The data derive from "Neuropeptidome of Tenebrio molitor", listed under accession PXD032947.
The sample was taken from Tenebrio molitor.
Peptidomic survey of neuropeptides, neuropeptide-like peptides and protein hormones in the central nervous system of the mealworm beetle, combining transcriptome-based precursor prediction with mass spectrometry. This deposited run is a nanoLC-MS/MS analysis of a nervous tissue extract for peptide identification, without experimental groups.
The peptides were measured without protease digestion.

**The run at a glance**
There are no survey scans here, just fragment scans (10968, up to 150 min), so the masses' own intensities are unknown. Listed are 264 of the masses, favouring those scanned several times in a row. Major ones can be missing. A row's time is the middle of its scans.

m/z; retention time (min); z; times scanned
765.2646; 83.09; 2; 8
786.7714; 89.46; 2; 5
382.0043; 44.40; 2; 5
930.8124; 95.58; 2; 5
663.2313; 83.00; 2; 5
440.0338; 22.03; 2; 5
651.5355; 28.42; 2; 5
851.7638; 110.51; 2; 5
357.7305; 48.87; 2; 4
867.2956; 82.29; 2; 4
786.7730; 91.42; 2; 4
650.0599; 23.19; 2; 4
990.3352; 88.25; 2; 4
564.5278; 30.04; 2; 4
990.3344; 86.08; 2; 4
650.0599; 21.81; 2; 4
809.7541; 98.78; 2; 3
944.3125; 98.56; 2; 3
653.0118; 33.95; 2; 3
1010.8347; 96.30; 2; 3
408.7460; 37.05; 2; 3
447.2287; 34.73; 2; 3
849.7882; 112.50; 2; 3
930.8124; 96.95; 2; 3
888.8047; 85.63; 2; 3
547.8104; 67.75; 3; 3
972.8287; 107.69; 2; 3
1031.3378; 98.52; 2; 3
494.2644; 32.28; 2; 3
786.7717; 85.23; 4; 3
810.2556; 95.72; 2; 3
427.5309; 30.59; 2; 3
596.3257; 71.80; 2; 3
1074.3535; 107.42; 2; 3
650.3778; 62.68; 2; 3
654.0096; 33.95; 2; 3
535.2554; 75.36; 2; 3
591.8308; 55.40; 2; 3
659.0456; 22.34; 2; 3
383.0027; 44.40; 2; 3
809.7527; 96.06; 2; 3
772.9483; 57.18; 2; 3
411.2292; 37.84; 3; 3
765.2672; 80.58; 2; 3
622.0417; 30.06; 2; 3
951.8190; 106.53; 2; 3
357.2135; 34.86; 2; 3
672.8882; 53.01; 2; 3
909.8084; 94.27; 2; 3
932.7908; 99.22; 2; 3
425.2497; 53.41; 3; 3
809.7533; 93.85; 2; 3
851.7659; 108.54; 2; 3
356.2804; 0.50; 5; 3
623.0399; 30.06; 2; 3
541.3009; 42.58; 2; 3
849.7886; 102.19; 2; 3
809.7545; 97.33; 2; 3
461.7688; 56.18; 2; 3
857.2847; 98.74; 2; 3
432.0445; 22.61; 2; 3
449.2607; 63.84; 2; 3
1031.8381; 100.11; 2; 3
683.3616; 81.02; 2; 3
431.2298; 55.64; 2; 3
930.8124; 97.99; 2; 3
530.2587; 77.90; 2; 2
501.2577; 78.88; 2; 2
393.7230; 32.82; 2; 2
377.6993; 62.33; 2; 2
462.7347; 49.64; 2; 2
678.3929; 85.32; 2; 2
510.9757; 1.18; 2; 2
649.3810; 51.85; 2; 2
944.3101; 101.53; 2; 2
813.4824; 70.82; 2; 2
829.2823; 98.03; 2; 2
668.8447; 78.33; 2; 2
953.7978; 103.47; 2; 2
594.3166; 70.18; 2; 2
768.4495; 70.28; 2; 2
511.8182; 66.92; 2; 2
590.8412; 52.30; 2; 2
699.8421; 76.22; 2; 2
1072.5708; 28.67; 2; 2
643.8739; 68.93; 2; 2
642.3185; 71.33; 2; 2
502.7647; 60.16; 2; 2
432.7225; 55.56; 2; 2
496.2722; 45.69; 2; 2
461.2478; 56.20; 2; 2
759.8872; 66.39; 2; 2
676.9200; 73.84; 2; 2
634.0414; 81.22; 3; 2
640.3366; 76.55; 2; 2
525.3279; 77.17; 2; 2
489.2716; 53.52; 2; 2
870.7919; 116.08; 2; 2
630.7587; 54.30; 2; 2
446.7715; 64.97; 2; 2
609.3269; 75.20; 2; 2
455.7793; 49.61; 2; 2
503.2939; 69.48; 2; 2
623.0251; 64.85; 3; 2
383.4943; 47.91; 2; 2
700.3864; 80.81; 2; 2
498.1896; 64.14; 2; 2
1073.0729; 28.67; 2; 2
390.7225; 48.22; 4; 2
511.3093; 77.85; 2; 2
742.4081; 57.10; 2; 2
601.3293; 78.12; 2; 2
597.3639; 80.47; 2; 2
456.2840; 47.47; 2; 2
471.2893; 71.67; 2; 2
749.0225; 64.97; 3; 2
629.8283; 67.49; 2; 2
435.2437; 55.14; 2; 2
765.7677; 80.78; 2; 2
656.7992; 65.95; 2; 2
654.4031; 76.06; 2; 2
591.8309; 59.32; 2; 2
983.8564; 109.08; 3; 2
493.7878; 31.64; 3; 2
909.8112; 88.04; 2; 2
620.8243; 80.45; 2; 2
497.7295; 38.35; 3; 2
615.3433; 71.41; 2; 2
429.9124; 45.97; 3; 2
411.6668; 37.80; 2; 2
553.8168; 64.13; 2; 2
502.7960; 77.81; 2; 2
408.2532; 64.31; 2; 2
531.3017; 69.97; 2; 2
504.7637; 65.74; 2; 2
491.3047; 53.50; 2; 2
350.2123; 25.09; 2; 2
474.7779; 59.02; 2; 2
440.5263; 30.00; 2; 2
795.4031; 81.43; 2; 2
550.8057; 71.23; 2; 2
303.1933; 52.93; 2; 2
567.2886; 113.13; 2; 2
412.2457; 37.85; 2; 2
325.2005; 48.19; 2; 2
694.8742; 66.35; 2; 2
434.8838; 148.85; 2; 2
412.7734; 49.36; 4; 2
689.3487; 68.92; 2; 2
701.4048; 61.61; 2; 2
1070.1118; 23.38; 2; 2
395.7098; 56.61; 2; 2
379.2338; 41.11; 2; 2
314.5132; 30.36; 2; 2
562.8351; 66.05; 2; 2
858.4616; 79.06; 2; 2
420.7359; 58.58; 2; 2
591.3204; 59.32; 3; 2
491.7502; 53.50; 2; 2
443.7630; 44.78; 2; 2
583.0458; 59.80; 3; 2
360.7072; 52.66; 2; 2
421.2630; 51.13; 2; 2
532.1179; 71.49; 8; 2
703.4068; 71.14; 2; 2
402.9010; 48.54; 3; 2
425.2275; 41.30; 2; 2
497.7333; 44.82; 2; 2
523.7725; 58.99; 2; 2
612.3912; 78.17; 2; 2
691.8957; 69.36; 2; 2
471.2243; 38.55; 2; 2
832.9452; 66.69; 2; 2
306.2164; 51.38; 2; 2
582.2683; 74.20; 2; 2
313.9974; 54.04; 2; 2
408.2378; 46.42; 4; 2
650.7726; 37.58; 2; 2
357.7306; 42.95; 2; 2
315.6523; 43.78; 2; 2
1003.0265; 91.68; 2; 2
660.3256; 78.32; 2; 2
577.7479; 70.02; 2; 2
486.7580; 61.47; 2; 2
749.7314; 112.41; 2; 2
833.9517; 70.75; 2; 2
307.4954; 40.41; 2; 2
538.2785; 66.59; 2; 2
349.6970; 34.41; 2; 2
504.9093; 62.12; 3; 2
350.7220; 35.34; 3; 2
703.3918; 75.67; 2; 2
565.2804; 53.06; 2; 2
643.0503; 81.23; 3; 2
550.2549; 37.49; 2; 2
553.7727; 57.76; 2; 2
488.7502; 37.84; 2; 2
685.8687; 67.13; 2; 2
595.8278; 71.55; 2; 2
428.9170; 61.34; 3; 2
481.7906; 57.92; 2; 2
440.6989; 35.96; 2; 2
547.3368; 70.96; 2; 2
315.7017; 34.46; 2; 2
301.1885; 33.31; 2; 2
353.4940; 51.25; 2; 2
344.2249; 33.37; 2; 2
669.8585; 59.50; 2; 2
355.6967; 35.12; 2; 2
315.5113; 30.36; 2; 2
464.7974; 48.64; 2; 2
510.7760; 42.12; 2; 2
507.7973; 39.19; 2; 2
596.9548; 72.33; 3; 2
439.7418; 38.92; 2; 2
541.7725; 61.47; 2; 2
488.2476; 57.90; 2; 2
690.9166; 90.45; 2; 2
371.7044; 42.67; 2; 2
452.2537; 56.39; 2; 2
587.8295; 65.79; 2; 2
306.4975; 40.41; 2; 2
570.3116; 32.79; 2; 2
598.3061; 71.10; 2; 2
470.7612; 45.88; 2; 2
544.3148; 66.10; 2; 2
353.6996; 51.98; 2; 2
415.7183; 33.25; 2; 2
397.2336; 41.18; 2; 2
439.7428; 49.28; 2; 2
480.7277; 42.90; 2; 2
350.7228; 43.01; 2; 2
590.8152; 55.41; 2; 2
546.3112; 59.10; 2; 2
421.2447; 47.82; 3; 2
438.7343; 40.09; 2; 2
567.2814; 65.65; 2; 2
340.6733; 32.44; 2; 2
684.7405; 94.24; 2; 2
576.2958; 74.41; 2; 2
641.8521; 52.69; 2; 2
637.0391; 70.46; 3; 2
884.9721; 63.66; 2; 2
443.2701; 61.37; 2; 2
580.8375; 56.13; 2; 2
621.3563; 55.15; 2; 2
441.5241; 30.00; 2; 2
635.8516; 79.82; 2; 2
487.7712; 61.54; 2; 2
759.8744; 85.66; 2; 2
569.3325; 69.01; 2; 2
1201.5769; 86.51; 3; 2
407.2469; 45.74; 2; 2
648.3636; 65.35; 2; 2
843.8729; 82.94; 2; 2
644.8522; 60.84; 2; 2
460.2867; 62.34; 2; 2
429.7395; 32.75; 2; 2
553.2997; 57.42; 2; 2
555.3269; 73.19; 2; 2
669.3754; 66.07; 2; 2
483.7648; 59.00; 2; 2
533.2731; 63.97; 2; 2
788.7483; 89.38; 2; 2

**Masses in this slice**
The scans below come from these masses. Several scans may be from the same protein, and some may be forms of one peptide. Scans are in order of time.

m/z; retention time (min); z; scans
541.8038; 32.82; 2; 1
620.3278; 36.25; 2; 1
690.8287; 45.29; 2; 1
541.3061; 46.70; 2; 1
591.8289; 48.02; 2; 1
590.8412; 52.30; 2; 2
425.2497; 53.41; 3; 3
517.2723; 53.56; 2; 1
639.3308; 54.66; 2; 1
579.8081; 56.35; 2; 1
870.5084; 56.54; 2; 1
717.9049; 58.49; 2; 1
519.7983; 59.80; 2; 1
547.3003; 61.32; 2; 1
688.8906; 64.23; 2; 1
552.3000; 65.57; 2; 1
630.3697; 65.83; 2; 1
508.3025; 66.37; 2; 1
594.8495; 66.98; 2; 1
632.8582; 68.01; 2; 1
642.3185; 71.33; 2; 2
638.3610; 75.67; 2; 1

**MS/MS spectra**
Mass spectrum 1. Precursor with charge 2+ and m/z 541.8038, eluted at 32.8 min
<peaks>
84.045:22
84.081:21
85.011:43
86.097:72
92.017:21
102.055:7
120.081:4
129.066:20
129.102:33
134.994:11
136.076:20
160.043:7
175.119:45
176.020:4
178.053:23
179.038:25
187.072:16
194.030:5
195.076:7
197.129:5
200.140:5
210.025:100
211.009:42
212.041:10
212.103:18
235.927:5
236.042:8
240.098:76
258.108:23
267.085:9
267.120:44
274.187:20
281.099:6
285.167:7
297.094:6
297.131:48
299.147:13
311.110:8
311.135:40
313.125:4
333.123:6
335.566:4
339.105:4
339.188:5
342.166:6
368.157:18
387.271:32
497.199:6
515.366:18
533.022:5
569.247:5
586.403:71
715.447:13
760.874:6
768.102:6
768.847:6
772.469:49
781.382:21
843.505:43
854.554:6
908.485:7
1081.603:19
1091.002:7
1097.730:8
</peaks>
Interpreted peaks:
84.045	a1
84.081	immonium K-NH3
86.097	immonium L/I
102.055	immonium E
129.066	AG internal
175.119	y1
187.072	GE internal
200.140	AK internal
212.103	a2
240.098	b2
258.108	AGE internal
274.187	y2
311.135	b3
368.157	b4
387.271	y3
497.199	b5
515.366	y4
586.403	y5
715.447	y6
772.469	y7
843.505	y8
908.485	b9
Candidate sequences: {"[Gln->pyro-Glu]-QQAGEAKIVR": "99%"}

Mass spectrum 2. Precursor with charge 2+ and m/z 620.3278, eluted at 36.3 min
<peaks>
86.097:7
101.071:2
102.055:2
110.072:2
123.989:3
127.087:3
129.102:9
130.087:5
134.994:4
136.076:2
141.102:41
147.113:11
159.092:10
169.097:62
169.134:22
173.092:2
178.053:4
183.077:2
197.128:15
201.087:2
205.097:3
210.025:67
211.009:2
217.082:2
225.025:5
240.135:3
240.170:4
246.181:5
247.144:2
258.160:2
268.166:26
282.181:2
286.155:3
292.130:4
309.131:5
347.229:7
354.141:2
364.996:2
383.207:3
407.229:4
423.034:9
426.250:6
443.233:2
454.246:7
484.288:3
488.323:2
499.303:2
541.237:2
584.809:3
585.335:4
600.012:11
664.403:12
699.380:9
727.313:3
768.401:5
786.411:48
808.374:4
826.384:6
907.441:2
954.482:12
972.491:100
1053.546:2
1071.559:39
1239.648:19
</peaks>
Interpreted peaks:
110.072	immonium H
129.102	y1-H2O
130.087	y1-NH3
141.102	a2
147.113	y1
159.092	immonium W
169.097	b2
169.134	PV-CO internal
197.128	PV internal
240.170	a3
246.181	y2
258.160	VW-CO internal
268.166	b3
286.155	VW internal
347.229	y3
383.207	PVW internal
426.250	a4
454.246	b4
484.288	y4
584.809	y10++
585.335	y5
699.380	y6
768.401	y7-H2O
786.411	y7
954.482	y8-H2O
972.491	y8
1053.546	y9-H2O
1071.559	y9
1239.648	p
Candidate sequences: {"APVWSNTHTVK": "99%"}

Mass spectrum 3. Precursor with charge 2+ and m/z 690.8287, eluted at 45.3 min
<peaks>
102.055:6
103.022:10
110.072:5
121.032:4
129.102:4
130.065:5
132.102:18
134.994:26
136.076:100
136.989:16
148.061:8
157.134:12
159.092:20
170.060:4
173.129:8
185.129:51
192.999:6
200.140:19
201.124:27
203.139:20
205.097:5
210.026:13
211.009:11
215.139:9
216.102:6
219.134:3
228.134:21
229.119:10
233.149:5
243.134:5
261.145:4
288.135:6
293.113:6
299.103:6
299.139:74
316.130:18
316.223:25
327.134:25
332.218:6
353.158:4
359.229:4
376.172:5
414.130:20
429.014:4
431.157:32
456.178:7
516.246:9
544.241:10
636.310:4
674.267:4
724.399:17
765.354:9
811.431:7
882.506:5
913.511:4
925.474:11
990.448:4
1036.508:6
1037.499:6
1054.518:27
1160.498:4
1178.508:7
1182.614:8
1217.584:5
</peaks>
Interpreted peaks:
102.055	immonium E
110.072	immonium H
136.076	immonium Y
185.129	y2-H2O
203.139	y2
299.139	a2
327.134	b2
456.178	b3
724.399	y7
811.431	y8
925.474	y9
1036.508	y10-H2O
1037.499	y10-NH3
1054.518	y10
1160.498	b10-H2O
1178.508	b10
1217.584	y11
Candidate sequences: {"YYENSPTHVSIA": "99%"}

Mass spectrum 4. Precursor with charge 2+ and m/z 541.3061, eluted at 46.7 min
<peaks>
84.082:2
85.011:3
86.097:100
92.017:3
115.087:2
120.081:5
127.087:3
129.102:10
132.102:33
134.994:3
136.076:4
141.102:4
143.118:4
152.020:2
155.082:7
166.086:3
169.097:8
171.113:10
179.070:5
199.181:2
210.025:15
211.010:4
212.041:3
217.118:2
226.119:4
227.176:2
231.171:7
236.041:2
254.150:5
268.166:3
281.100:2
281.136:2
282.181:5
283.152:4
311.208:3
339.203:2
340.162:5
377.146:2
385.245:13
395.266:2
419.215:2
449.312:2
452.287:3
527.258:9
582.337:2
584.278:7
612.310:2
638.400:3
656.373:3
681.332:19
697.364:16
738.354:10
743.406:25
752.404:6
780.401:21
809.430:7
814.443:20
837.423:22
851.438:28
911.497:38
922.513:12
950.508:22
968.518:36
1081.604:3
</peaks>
Interpreted peaks:
86.097	immonium L/I
127.087	GP-CO internal
132.102	y1
141.102	PA-CO internal
143.118	a2
155.082	GP internal
169.097	PA internal
171.113	b2
226.119	GPA internal
231.171	y2
254.150	PGV internal
268.166	b3
311.208	a4
339.203	b4
385.245	y4
527.258	PASRD internal
582.337	b6
656.373	y6
697.364	b7
743.406	y7
814.443	y8
851.438	b9
911.497	y9
922.513	a10
950.508	b10
968.518	y10
1081.604	p
Candidate sequences: {"IGPASRDPGVL": "99%"}

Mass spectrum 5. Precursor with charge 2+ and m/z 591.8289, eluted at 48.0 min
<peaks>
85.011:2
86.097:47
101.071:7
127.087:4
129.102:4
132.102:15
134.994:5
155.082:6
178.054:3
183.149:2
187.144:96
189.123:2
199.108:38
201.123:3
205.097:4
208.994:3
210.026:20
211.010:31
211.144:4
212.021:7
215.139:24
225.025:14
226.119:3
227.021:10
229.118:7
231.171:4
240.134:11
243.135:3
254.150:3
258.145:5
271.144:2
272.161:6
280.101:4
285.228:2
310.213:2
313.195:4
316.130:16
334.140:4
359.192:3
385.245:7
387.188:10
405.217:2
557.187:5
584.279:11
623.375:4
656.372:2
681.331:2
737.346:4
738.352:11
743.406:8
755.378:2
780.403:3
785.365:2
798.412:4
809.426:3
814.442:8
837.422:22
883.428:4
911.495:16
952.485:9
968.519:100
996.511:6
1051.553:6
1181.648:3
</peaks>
Compared with scan 4, the neutral mass is about 101.05 Da heavier. Shared peaks include scan 4's y1, y2, y4, y6, y7, y8, y9 and y10. Shifted by that mass: scan 4's b2 to 272.161 (b3 here), b7 to 798.412 (b8 here), b9 to 952.485 (b10 here), b10 to 1051.553 (b11 here).
Interpreted peaks:
86.097	immonium L/I
127.087	GP-CO internal
132.102	y1
155.082	GP internal
187.144	a2
215.139	b2
226.119	GPA internal
231.171	y2
254.150	b3-H2O
272.161	b3
385.245	y4
656.372	y6
743.406	y7
780.403	b8-H2O
798.412	b8
814.442	y8
911.495	y9
952.485	b10
968.519	y10
1051.553	b11
Candidate sequences: {"TIGPASRDPGVL": "99%"}

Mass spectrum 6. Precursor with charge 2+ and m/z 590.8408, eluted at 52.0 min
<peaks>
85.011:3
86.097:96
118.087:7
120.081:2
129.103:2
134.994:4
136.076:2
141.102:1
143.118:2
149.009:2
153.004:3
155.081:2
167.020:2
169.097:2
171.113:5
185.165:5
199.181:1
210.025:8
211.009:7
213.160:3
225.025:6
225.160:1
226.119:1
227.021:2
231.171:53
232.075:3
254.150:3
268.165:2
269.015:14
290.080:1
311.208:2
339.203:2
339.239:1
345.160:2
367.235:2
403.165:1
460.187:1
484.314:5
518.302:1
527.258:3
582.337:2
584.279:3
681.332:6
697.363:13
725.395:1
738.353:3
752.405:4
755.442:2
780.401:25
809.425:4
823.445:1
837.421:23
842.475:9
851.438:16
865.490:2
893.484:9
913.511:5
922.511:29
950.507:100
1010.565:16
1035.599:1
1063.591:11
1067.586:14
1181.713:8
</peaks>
Against scan 4, this peptide measures about 99.07 Da heavier. The peaks in common include that scan's b2, b3, b4, b6, b7, b9 and b10. Shifted by that mass: scan 4's y1 to 231.171 (y2 here), y4 to 484.314 (y5 here), y6 to 755.442 (y7 here), y7 to 842.475 (y8 here), y8 to 913.511 (y9 here).
Interpreted peaks:
86.097	immonium L/I
118.087	y1
141.102	PA-CO internal
143.118	a2
155.081	GP internal
169.097	PA internal
171.113	b2
213.160	y2-H2O
226.119	GPA internal
231.171	y2
254.150	PGV internal
268.165	b3
311.208	a4
339.203	b4
367.235	PGVL internal
484.314	y5
527.258	PASRD internal
582.337	b6
697.363	b7
755.442	y7
823.445	a9
842.475	y8
851.438	b9
913.511	y9
922.511	a10
950.507	b10
1010.565	y10
1035.599	a11
1063.591	b11
1067.586	y11
Candidate sequences: {"IGPASRDPGVLV": "99%"}

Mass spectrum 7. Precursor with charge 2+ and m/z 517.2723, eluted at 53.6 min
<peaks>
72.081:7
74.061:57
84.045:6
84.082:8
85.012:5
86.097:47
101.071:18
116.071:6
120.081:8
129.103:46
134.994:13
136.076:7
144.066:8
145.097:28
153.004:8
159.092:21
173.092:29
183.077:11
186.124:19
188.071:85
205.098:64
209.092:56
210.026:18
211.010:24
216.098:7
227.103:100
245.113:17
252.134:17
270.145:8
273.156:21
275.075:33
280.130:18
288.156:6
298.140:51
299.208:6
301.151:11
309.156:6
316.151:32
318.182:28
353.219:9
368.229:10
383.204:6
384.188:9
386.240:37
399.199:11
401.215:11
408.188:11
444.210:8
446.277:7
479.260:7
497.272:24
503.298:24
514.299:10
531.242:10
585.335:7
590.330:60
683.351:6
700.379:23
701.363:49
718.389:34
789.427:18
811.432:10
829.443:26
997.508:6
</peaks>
Interpreted peaks:
74.061	immonium T
84.045	immonium Q-NH3
84.082	immonium K-NH3
86.097	immonium L/I
101.071	immonium Q
116.071	a1
144.066	b1
145.097	TA-CO internal
159.092	immonium W
173.092	TA internal
186.124	GK internal
205.098	y1
216.098	QS internal
227.103	b2-H2O
245.113	b2
273.156	SGK internal
288.156	a3
298.140	b3-H2O
299.208	GKL internal
301.151	TAQ internal
316.151	b3
318.182	y2
386.240	SGKL internal
401.215	QSGK internal
444.210	b4
446.277	y3
503.298	y4
531.242	b5
590.330	y5
700.379	y6-H2O
701.363	y6-NH3
718.389	y6
789.427	y7
811.432	b8-H2O
829.443	b8
Candidate sequences: {"[Acetyl]-TTAQSGKLW": "99%"}

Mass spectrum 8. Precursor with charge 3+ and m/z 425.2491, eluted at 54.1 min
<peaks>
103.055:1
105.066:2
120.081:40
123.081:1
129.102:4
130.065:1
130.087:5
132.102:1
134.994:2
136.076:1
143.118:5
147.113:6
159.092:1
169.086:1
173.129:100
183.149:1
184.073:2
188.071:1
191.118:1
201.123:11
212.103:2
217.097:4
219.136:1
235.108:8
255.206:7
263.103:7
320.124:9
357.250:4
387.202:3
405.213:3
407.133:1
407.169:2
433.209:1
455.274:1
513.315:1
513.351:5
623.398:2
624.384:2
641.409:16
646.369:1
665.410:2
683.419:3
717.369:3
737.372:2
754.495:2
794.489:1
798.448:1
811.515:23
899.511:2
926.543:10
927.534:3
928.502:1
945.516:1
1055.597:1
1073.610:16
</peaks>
Interpreted peaks:
120.081	immonium F
129.102	y1-H2O
130.087	y1-NH3
147.113	y1
173.129	a2
201.123	b2
235.108	FD-CO internal
263.103	FD internal
320.124	FDG internal
357.250	y3
433.209	IFDG internal
455.274	GIQR internal
513.351	y4
624.384	y5-NH3
641.409	y5
754.495	y6
794.489	y7-NH3
811.515	y7
926.543	y8
1055.597	y9-H2O
1073.610	y9
Candidate sequences: {"SIFDGIQRPLK": "99%"}

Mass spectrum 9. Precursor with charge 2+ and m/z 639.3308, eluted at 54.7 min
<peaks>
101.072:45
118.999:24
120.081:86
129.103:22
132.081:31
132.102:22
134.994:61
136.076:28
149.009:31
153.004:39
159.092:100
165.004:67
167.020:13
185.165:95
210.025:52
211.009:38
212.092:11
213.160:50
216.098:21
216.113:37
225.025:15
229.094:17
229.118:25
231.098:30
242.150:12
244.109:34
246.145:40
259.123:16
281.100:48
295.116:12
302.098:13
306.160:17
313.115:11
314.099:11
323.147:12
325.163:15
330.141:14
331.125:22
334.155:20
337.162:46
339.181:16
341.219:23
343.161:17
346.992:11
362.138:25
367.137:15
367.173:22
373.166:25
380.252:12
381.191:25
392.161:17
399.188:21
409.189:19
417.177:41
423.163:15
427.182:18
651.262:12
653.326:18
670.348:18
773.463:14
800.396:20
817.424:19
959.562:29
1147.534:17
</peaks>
Interpreted peaks:
101.072	immonium Q
120.081	immonium F
132.102	y1
185.165	a2
213.160	b2
229.118	y2-NH3
246.145	y2
330.141	TNN internal
341.219	b3
343.161	y3-NH3
653.326	b7-NH3
670.348	b7
800.396	b8-NH3
817.424	b8
Candidate sequences: {"VLQGNSAFTNNL": "99%"}

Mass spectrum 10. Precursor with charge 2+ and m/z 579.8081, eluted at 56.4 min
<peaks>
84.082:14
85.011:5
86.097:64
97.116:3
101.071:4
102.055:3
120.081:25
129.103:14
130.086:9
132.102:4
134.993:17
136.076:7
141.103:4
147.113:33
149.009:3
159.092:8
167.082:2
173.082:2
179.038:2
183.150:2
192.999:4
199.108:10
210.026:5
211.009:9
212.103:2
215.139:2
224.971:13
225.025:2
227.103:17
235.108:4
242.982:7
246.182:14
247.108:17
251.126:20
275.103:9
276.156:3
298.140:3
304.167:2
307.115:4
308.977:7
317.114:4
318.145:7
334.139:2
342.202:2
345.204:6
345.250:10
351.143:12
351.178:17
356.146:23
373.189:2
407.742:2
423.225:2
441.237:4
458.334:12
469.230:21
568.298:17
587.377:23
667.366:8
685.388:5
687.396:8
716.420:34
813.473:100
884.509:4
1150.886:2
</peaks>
Interpreted peaks:
84.082	immonium K-NH3
86.097	immonium L/I
101.071	immonium Q
102.055	immonium E
129.103	y1-H2O
130.086	y1-NH3
136.076	immonium Y
147.113	y1
199.108	PE-CO internal
227.103	PE internal
235.108	YA internal
246.182	y2
247.108	a2
275.103	b2
298.140	APE internal
318.145	a3
342.202	EIV internal
345.250	y3
356.146	PEE internal
458.334	y4
469.230	PEEI internal
568.298	PEEIV internal
587.377	y5
667.366	PEEIVV internal
716.420	y6
813.473	y7
884.509	y8
Candidate sequences: {"[Gln->pyro-Glu]-QYAPEEIVVK": "99%"}

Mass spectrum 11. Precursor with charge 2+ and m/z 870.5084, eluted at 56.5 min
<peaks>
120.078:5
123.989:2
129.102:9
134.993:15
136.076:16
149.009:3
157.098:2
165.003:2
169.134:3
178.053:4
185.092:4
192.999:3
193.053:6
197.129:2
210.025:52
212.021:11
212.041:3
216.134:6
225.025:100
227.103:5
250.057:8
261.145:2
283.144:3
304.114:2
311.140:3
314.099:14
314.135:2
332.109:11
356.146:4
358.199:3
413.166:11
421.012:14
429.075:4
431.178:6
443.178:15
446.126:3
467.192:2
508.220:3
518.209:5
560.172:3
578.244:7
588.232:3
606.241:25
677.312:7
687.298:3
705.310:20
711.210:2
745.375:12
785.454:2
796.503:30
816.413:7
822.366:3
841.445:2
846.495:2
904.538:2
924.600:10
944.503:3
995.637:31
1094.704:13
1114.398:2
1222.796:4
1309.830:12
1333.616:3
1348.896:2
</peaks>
Interpreted peaks:
304.114	a3
314.099	b3-H2O
332.109	b3
413.166	b4-H2O
431.178	b4
518.209	b5
745.375	b7
796.503	y7
816.413	b8
924.600	y8
944.503	b9
995.637	y9
1094.704	y10
1222.796	y11
1309.830	y12
Candidate sequences: {"[Acetyl]-SDSVSKVAKPQLRGLL": "90%"}

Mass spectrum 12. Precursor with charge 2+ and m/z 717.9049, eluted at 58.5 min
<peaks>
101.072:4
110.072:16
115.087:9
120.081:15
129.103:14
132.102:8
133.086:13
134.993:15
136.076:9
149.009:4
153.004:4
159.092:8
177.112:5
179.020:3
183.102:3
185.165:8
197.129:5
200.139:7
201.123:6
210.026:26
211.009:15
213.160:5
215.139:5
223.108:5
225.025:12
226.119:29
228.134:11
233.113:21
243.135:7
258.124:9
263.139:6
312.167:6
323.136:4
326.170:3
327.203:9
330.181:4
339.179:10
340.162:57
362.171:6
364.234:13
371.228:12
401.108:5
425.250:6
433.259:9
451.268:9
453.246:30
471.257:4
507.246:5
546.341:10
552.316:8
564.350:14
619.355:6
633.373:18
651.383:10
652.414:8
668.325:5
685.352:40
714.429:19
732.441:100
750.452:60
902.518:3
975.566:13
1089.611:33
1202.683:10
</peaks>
Interpreted peaks:
101.072	immonium Q
110.072	immonium H
185.165	LV-CO internal
197.129	VP internal
200.139	NL-CO internal
201.123	SI internal
213.160	LV internal
226.119	PQ internal
228.134	NL internal
233.113	y2
327.203	NLV internal
340.162	PQN internal
364.234	b3
433.259	b4-H2O
451.268	b4
453.246	PQNL internal
546.341	b5-H2O
552.316	PQNLV internal
564.350	b5
633.373	b6-H2O
651.383	b6
668.325	y6-NH3
685.352	y6
732.441	b7-H2O
750.452	b7
975.566	b9
1089.611	b10
1202.683	b11
Candidate sequences: {"ILHSISVPQNLVD": "99%"}

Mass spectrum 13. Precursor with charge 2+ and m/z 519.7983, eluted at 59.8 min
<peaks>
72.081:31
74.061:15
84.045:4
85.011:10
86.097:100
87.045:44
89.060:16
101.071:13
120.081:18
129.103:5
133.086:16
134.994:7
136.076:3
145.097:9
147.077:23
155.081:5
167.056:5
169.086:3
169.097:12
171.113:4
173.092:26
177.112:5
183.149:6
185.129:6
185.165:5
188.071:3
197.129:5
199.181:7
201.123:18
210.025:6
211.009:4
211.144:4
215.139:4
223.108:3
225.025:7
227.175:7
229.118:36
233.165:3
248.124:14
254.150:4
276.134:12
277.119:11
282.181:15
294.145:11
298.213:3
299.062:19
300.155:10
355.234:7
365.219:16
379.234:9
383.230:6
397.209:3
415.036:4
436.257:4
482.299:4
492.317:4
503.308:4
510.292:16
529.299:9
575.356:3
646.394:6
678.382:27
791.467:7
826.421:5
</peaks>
Interpreted peaks:
72.081	immonium V
74.061	immonium T
84.045	immonium E-H2O
86.097	immonium L/I
145.097	TA-CO internal
147.077	y2
155.081	TA-H2O internal
169.097	AP internal
173.092	TA internal
183.149	PL-CO internal
185.129	AI internal
197.129	IT-H2O internal
201.123	a2
211.144	PL internal
215.139	IT internal
229.118	b2
248.124	y3
282.181	APL internal
300.155	b3
379.234	APLP internal
383.230	PAIT internal
397.209	b4
482.299	a5
492.317	PLPAI internal
510.292	b5
529.299	y6
678.382	b7
791.467	b8
Candidate sequences: {"VEAPLPAITAG": "99%"}

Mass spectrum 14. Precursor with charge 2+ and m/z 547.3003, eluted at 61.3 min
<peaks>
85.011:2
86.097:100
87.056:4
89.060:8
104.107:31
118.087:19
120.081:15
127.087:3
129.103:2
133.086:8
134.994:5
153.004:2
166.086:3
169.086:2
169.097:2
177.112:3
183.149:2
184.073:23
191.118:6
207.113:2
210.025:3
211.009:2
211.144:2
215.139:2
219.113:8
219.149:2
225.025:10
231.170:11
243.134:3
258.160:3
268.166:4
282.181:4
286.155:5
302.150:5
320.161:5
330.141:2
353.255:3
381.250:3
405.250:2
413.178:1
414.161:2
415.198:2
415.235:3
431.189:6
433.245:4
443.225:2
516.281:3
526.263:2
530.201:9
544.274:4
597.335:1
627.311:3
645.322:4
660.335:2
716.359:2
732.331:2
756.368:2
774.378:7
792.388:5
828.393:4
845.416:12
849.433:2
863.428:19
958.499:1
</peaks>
Interpreted peaks:
86.097	immonium L/I
87.056	immonium N
118.087	y1
120.081	immonium F
191.118	a2
215.139	TI internal
219.113	b2
231.170	y2
302.150	b3-H2O
320.161	b3
330.141	GSNA internal
405.250	a4
415.235	b4-H2O
433.245	b4
516.281	b5-H2O
660.335	b7-H2O
774.378	b8-H2O
792.388	b8
845.416	b9-H2O
863.428	b9
958.499	b10-H2O
Candidate sequences: {"FATITGSNALV": "99%"}

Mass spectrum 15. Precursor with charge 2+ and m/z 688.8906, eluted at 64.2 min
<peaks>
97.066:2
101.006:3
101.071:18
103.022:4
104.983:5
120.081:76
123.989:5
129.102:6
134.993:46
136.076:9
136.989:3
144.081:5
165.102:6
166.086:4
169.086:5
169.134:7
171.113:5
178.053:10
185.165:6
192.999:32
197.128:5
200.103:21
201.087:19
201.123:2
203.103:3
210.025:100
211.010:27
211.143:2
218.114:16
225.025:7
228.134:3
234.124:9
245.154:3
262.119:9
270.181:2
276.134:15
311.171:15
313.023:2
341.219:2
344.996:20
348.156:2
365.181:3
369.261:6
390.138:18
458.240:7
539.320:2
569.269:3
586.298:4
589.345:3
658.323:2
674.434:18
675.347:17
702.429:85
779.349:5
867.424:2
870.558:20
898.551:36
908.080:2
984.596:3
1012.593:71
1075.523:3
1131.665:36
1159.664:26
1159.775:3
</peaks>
Interpreted peaks:
101.071	immonium Q
120.081	immonium F
136.076	immonium Y
169.134	PV-CO internal
171.113	GL internal
185.165	a2
197.128	PV internal
200.103	y2-H2O
201.087	y2-NH3
211.143	LP internal
218.114	y2
234.124	NF-CO internal
262.119	NF internal
276.134	FQ internal
311.171	PVN internal
348.156	y3-NH3
365.181	y3
369.261	b3
458.240	PVNF internal
586.298	PVNFQ internal
589.345	b5
658.323	y6-NH3
674.434	a6
675.347	y6
702.429	b6
870.558	a8
898.551	b8
984.596	a9
1012.593	b9
1131.665	a10
1159.664	b10
Candidate sequences: {"VLRYGLPVNFQA": "98%"}

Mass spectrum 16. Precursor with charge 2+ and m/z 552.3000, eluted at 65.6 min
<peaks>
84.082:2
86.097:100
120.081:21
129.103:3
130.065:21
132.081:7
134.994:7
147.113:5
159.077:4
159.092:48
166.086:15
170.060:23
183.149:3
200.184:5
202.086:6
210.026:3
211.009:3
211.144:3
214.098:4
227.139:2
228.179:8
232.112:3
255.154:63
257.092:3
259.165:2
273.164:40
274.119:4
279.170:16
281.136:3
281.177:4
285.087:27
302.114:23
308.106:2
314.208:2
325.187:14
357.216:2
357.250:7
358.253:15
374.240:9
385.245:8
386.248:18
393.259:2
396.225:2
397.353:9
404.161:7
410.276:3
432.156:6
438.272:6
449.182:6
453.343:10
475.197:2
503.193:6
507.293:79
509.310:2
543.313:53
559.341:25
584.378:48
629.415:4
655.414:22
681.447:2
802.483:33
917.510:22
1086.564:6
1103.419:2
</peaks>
Interpreted peaks:
84.082	immonium K-NH3
86.097	immonium L/I
120.081	immonium F
129.103	y1-H2O
147.113	y1
159.092	immonium W
274.119	a2
302.114	b2
325.187	PIN internal
357.216	y3-NH3
374.240	y3
396.225	APIN internal
438.272	PINI internal
449.182	b3
584.378	y5
655.414	y6
802.483	y7
917.510	y8
Candidate sequences: {"WDFAPINIK": "99%"}

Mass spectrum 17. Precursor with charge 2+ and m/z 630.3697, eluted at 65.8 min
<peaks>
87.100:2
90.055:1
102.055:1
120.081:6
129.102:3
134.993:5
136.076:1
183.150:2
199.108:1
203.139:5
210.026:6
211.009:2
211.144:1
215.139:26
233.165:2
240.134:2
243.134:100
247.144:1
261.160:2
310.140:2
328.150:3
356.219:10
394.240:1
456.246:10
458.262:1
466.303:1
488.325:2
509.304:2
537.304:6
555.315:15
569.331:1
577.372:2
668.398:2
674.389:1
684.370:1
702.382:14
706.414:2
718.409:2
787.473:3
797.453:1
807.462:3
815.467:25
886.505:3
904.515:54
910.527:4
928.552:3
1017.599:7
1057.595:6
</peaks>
Interpreted peaks:
90.055	y1
102.055	immonium E
120.081	immonium F
183.150	IP-CO internal
199.108	PT internal
203.139	y2
211.144	IP internal
215.139	a2
233.165	FL-CO internal
243.134	b2
247.144	VF internal
261.160	FL internal
310.140	PTE-H2O internal
328.150	PTE internal
356.219	b3
456.246	PTEK internal
458.262	TEKV internal
488.325	KVFL internal
509.304	y9++
555.315	PTEKV internal
577.372	y5
702.382	PTEKVF internal
706.414	y6
807.462	y7
886.505	y8-H2O
904.515	y8
910.527	b8
1017.599	y9
1057.595	b9
Candidate sequences: {"IEIPTEKVFLA": "99%"}

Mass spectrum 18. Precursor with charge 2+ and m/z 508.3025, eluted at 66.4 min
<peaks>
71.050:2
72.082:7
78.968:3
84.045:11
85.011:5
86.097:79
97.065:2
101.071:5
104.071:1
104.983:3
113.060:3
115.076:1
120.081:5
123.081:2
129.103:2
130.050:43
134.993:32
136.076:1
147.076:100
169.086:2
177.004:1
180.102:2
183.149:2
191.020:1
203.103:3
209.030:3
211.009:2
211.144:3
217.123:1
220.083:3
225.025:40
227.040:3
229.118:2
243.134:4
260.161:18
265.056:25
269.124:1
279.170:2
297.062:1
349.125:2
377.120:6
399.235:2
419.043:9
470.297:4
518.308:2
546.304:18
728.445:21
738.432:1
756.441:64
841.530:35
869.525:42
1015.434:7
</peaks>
Interpreted peaks:
84.045	immonium E-H2O
86.097	immonium L/I
101.071	immonium Q
120.081	immonium F
130.050	y1-NH3
147.076	y1
183.149	PL-CO internal
211.144	PL internal
243.134	y2-NH3
260.161	y2
269.124	b2-NH3
399.235	b3
470.297	y4
518.308	a4
546.304	b4
728.445	a6
738.432	b6-H2O
756.441	b6
841.530	a7
869.525	b7
Candidate sequences: {"ERLFPLIQ": "85%", "RELFPLIQ": "5%"}
These differ by one swap of neighbours.

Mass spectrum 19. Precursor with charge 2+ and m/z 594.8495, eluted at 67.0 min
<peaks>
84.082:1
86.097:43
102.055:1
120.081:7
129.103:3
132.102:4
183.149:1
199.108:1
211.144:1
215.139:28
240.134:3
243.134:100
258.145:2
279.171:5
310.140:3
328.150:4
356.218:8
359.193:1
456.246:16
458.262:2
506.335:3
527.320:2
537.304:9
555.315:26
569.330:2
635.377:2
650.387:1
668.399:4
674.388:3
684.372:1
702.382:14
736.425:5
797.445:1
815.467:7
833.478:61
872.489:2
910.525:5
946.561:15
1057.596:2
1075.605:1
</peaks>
Against scan 17, the neutral mass is about 71.04 Da lighter. Shared peaks include scan 17's b2, b3, b8 and b9. Moved by the same mass: scan 17's y2 to 132.102 (y1 here), y5 to 506.335 (y4 here), y6 to 635.377 (y5 here), y7 to 736.425 (y6 here), y8 to 833.478 (y7 here).
Interpreted peaks:
84.082	immonium K-NH3
86.097	immonium L/I
102.055	immonium E
120.081	immonium F
132.102	y1
183.149	IP-CO internal
199.108	PT internal
211.144	IP internal
215.139	a2
240.134	EK-H2O internal
243.134	b2
258.145	EK internal
279.171	y2
310.140	PTE-H2O internal
328.150	PTE internal
356.218	b3
359.193	TEK internal
456.246	PTEK internal
458.262	TEKV internal
506.335	y4
555.315	PTEKV internal
635.377	y5
702.382	PTEKVF internal
736.425	y6
815.467	y7-H2O
833.478	y7
910.525	b8
946.561	y8
1057.596	b9
1075.605	y9
Candidate sequences: {"IEIPTEKVFL": "99%"}

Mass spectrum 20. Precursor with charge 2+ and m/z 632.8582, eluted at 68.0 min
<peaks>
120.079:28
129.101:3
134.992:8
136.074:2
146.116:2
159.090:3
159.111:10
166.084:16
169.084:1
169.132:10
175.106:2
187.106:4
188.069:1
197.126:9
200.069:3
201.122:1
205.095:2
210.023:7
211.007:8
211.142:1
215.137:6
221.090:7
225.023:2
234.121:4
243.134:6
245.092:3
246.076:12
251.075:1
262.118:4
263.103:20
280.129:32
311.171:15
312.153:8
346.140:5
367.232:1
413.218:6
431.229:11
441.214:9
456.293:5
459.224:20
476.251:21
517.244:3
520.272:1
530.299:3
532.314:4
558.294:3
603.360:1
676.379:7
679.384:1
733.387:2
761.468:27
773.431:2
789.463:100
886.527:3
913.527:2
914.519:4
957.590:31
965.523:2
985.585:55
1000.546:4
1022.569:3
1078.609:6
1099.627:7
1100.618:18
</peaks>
Interpreted peaks:
120.079	immonium F
136.074	immonium Y
159.111	a2
166.084	y1
187.106	b2
211.142	LP internal
262.118	y2-H2O
263.103	y2-NH3
280.129	y2
311.171	PVN internal
367.232	GLPV internal
431.229	YGLP internal
456.293	b4
459.224	y4-NH3
476.251	y4
676.379	b6
761.468	a7
789.463	b7
957.590	a9
965.523	y8
985.585	b9
1078.609	y9
1099.627	b10
Candidate sequences: {"SVLRYGLPVNF": "99%"}

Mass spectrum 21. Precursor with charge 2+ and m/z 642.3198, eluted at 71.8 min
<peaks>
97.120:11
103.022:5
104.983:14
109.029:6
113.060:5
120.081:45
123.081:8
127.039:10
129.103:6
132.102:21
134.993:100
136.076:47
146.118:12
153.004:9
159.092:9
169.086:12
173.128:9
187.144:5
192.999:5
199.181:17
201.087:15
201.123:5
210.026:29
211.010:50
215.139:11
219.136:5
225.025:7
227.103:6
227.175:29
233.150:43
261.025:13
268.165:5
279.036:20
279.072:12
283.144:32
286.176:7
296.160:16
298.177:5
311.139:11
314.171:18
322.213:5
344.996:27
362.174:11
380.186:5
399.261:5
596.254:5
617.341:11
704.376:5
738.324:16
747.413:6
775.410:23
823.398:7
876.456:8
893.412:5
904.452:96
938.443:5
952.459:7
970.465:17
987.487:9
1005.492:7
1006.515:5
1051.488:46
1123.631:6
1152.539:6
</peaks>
Interpreted peaks:
120.081	immonium F
132.102	y1
201.087	b2
215.139	y2-H2O
233.150	y2
286.176	a3
296.160	b3-H2O
314.171	b3
362.174	y3-H2O
380.186	y3
617.341	b5
704.376	b6
747.413	a7
775.410	b7
823.398	y7
876.456	a8
904.452	b8
952.459	y8-H2O
970.465	y8
987.487	b9-CH4SO
1051.488	b9
1152.539	b10
Candidate sequences: {"[Acetyl]-ASLFRSAEM[Oxidation]TL": "99%"}

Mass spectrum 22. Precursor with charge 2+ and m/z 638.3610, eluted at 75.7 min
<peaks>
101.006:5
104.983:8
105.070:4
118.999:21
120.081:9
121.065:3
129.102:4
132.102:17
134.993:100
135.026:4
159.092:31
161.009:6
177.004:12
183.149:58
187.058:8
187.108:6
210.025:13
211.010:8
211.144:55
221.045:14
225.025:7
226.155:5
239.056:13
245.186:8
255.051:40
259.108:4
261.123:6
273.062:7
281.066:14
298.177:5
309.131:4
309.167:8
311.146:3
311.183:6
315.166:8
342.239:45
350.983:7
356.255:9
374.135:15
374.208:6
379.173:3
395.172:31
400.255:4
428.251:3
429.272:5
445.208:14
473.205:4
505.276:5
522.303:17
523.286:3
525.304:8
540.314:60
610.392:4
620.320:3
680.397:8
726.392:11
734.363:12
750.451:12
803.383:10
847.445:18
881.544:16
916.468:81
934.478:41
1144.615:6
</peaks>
Interpreted peaks:
132.102	y1
159.092	immonium W
245.186	y2
298.177	ISP internal
315.166	NIS internal
342.239	y3
395.172	b3
429.272	y4
540.314	PKNIS internal
620.320	b5
734.363	b6
847.445	b7
881.544	y8
916.468	b8-H2O
934.478	b8
1144.615	b10
Candidate sequences: {"[Gln->pyro-Glu]-QPWPKNISPIL": "99%"}

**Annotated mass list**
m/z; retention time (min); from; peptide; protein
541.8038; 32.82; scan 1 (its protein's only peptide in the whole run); [Gln->pyro-Glu]-QQAGEAKIVR; Uncharacterized protein (A0A8J6HDV0) (rests on one peptide)
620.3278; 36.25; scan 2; APVWSNTHTVK; C1 family cathepsin L11 (A0A0B5IZ56)
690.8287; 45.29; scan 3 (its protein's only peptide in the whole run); YYENSPTHVSIA; Uncharacterized protein (A0A8J6HRK6) (rests on one peptide)
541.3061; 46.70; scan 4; IGPASRDPGVL; Pyruvate kinase (A0A8J6HG43)
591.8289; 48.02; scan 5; TIGPASRDPGVL; Pyruvate kinase (A0A8J6HG43)
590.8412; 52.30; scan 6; IGPASRDPGVLV; Pyruvate kinase (A0A8J6HG43)
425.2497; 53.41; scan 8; SIFDGIQRPLK; H(+)-transporting two-sector ATPase (A0A8J6HBU8)
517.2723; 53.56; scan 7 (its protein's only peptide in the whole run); [Acetyl]-TTAQSGKLW; Xaa-Pro dipeptidase (A0A4D5SUD6) (rests on one peptide)
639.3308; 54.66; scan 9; VLQGNSAFTNNL; Serpin domain-containing protein (A0A8J6L5F4)
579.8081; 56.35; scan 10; [Gln->pyro-Glu]-QYAPEEIVVK; SHSP domain-containing protein (A0A8J6HHD5)
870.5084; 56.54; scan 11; [Acetyl]-SDSVSKVAKPQLRGLL; GMP reductase (A0A8J6HD04)
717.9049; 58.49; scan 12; ILHSISVPQNLVD; RFLamide (A0A977SQC7)
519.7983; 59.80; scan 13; VEAPLPAITAG; SHSP domain-containing protein (A0A8J6HHD5)
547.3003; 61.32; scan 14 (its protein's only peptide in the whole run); FATITGSNALV; Glutathione transferase (A0A8J6H9V8) (rests on one peptide)
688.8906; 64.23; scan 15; VLRYGLPVNFQA; V-type proton ATPase subunit C (A0A8J6LD73)
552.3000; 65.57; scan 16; WDFAPINIK; H(+)-transporting two-sector ATPase (A0A8J6HBU8)
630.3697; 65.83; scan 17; IEIPTEKVFLA; Pyruvate kinase (A0A8J6HG43)
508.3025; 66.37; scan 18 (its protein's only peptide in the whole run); ERLFPLIQ; Polyadenylate-binding protein (A0A8J6LES5) (rests on one peptide)
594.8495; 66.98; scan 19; IEIPTEKVFL; Pyruvate kinase (A0A8J6HG43)
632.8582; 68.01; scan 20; SVLRYGLPVNF; V-type proton ATPase subunit C (A0A8J6LD73)
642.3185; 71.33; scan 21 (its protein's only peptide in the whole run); [Acetyl]-ASLFRSAEM[Oxidation]TL; V-type proton ATPase subunit a (A0A1Y0AWQ7) (rests on one peptide)
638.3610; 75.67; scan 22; [Gln->pyro-Glu]-QPWPKNISPIL; RFLamide (A0A977SQC7)

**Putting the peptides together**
- Scans 4, 5, 6, 17 and 19: 5 peptides of Pyruvate kinase (GEV33_008774, A0A8J6HG43). These scans cover residues 237-249 and 486-496 of its 717 residues.
- Scans 8 and 16: 2 peptides of H(+)-transporting two-sector ATPase (GEV33_010973, A0A8J6HBU8). These scans cover residues 89-99 and 125-133 of its 1004 residues.
- Scans 10 and 13: 2 peptides of SHSP domain-containing protein (GEV33_008110, A0A8J6HHD5). These scans cover residues 112-121 and 173-183 of its 191 residues.
- Scans 12 and 22: 2 peptides of RFLamide (A0A977SQC7). These scans cover residues 21-33 and 73-83 of its 185 residues.
- Scans 15 and 20: 2 peptides of V-type proton ATPase subunit C (GEV33_014211, A0A8J6LD73). These scans cover residues 684-696 of its 764 residues.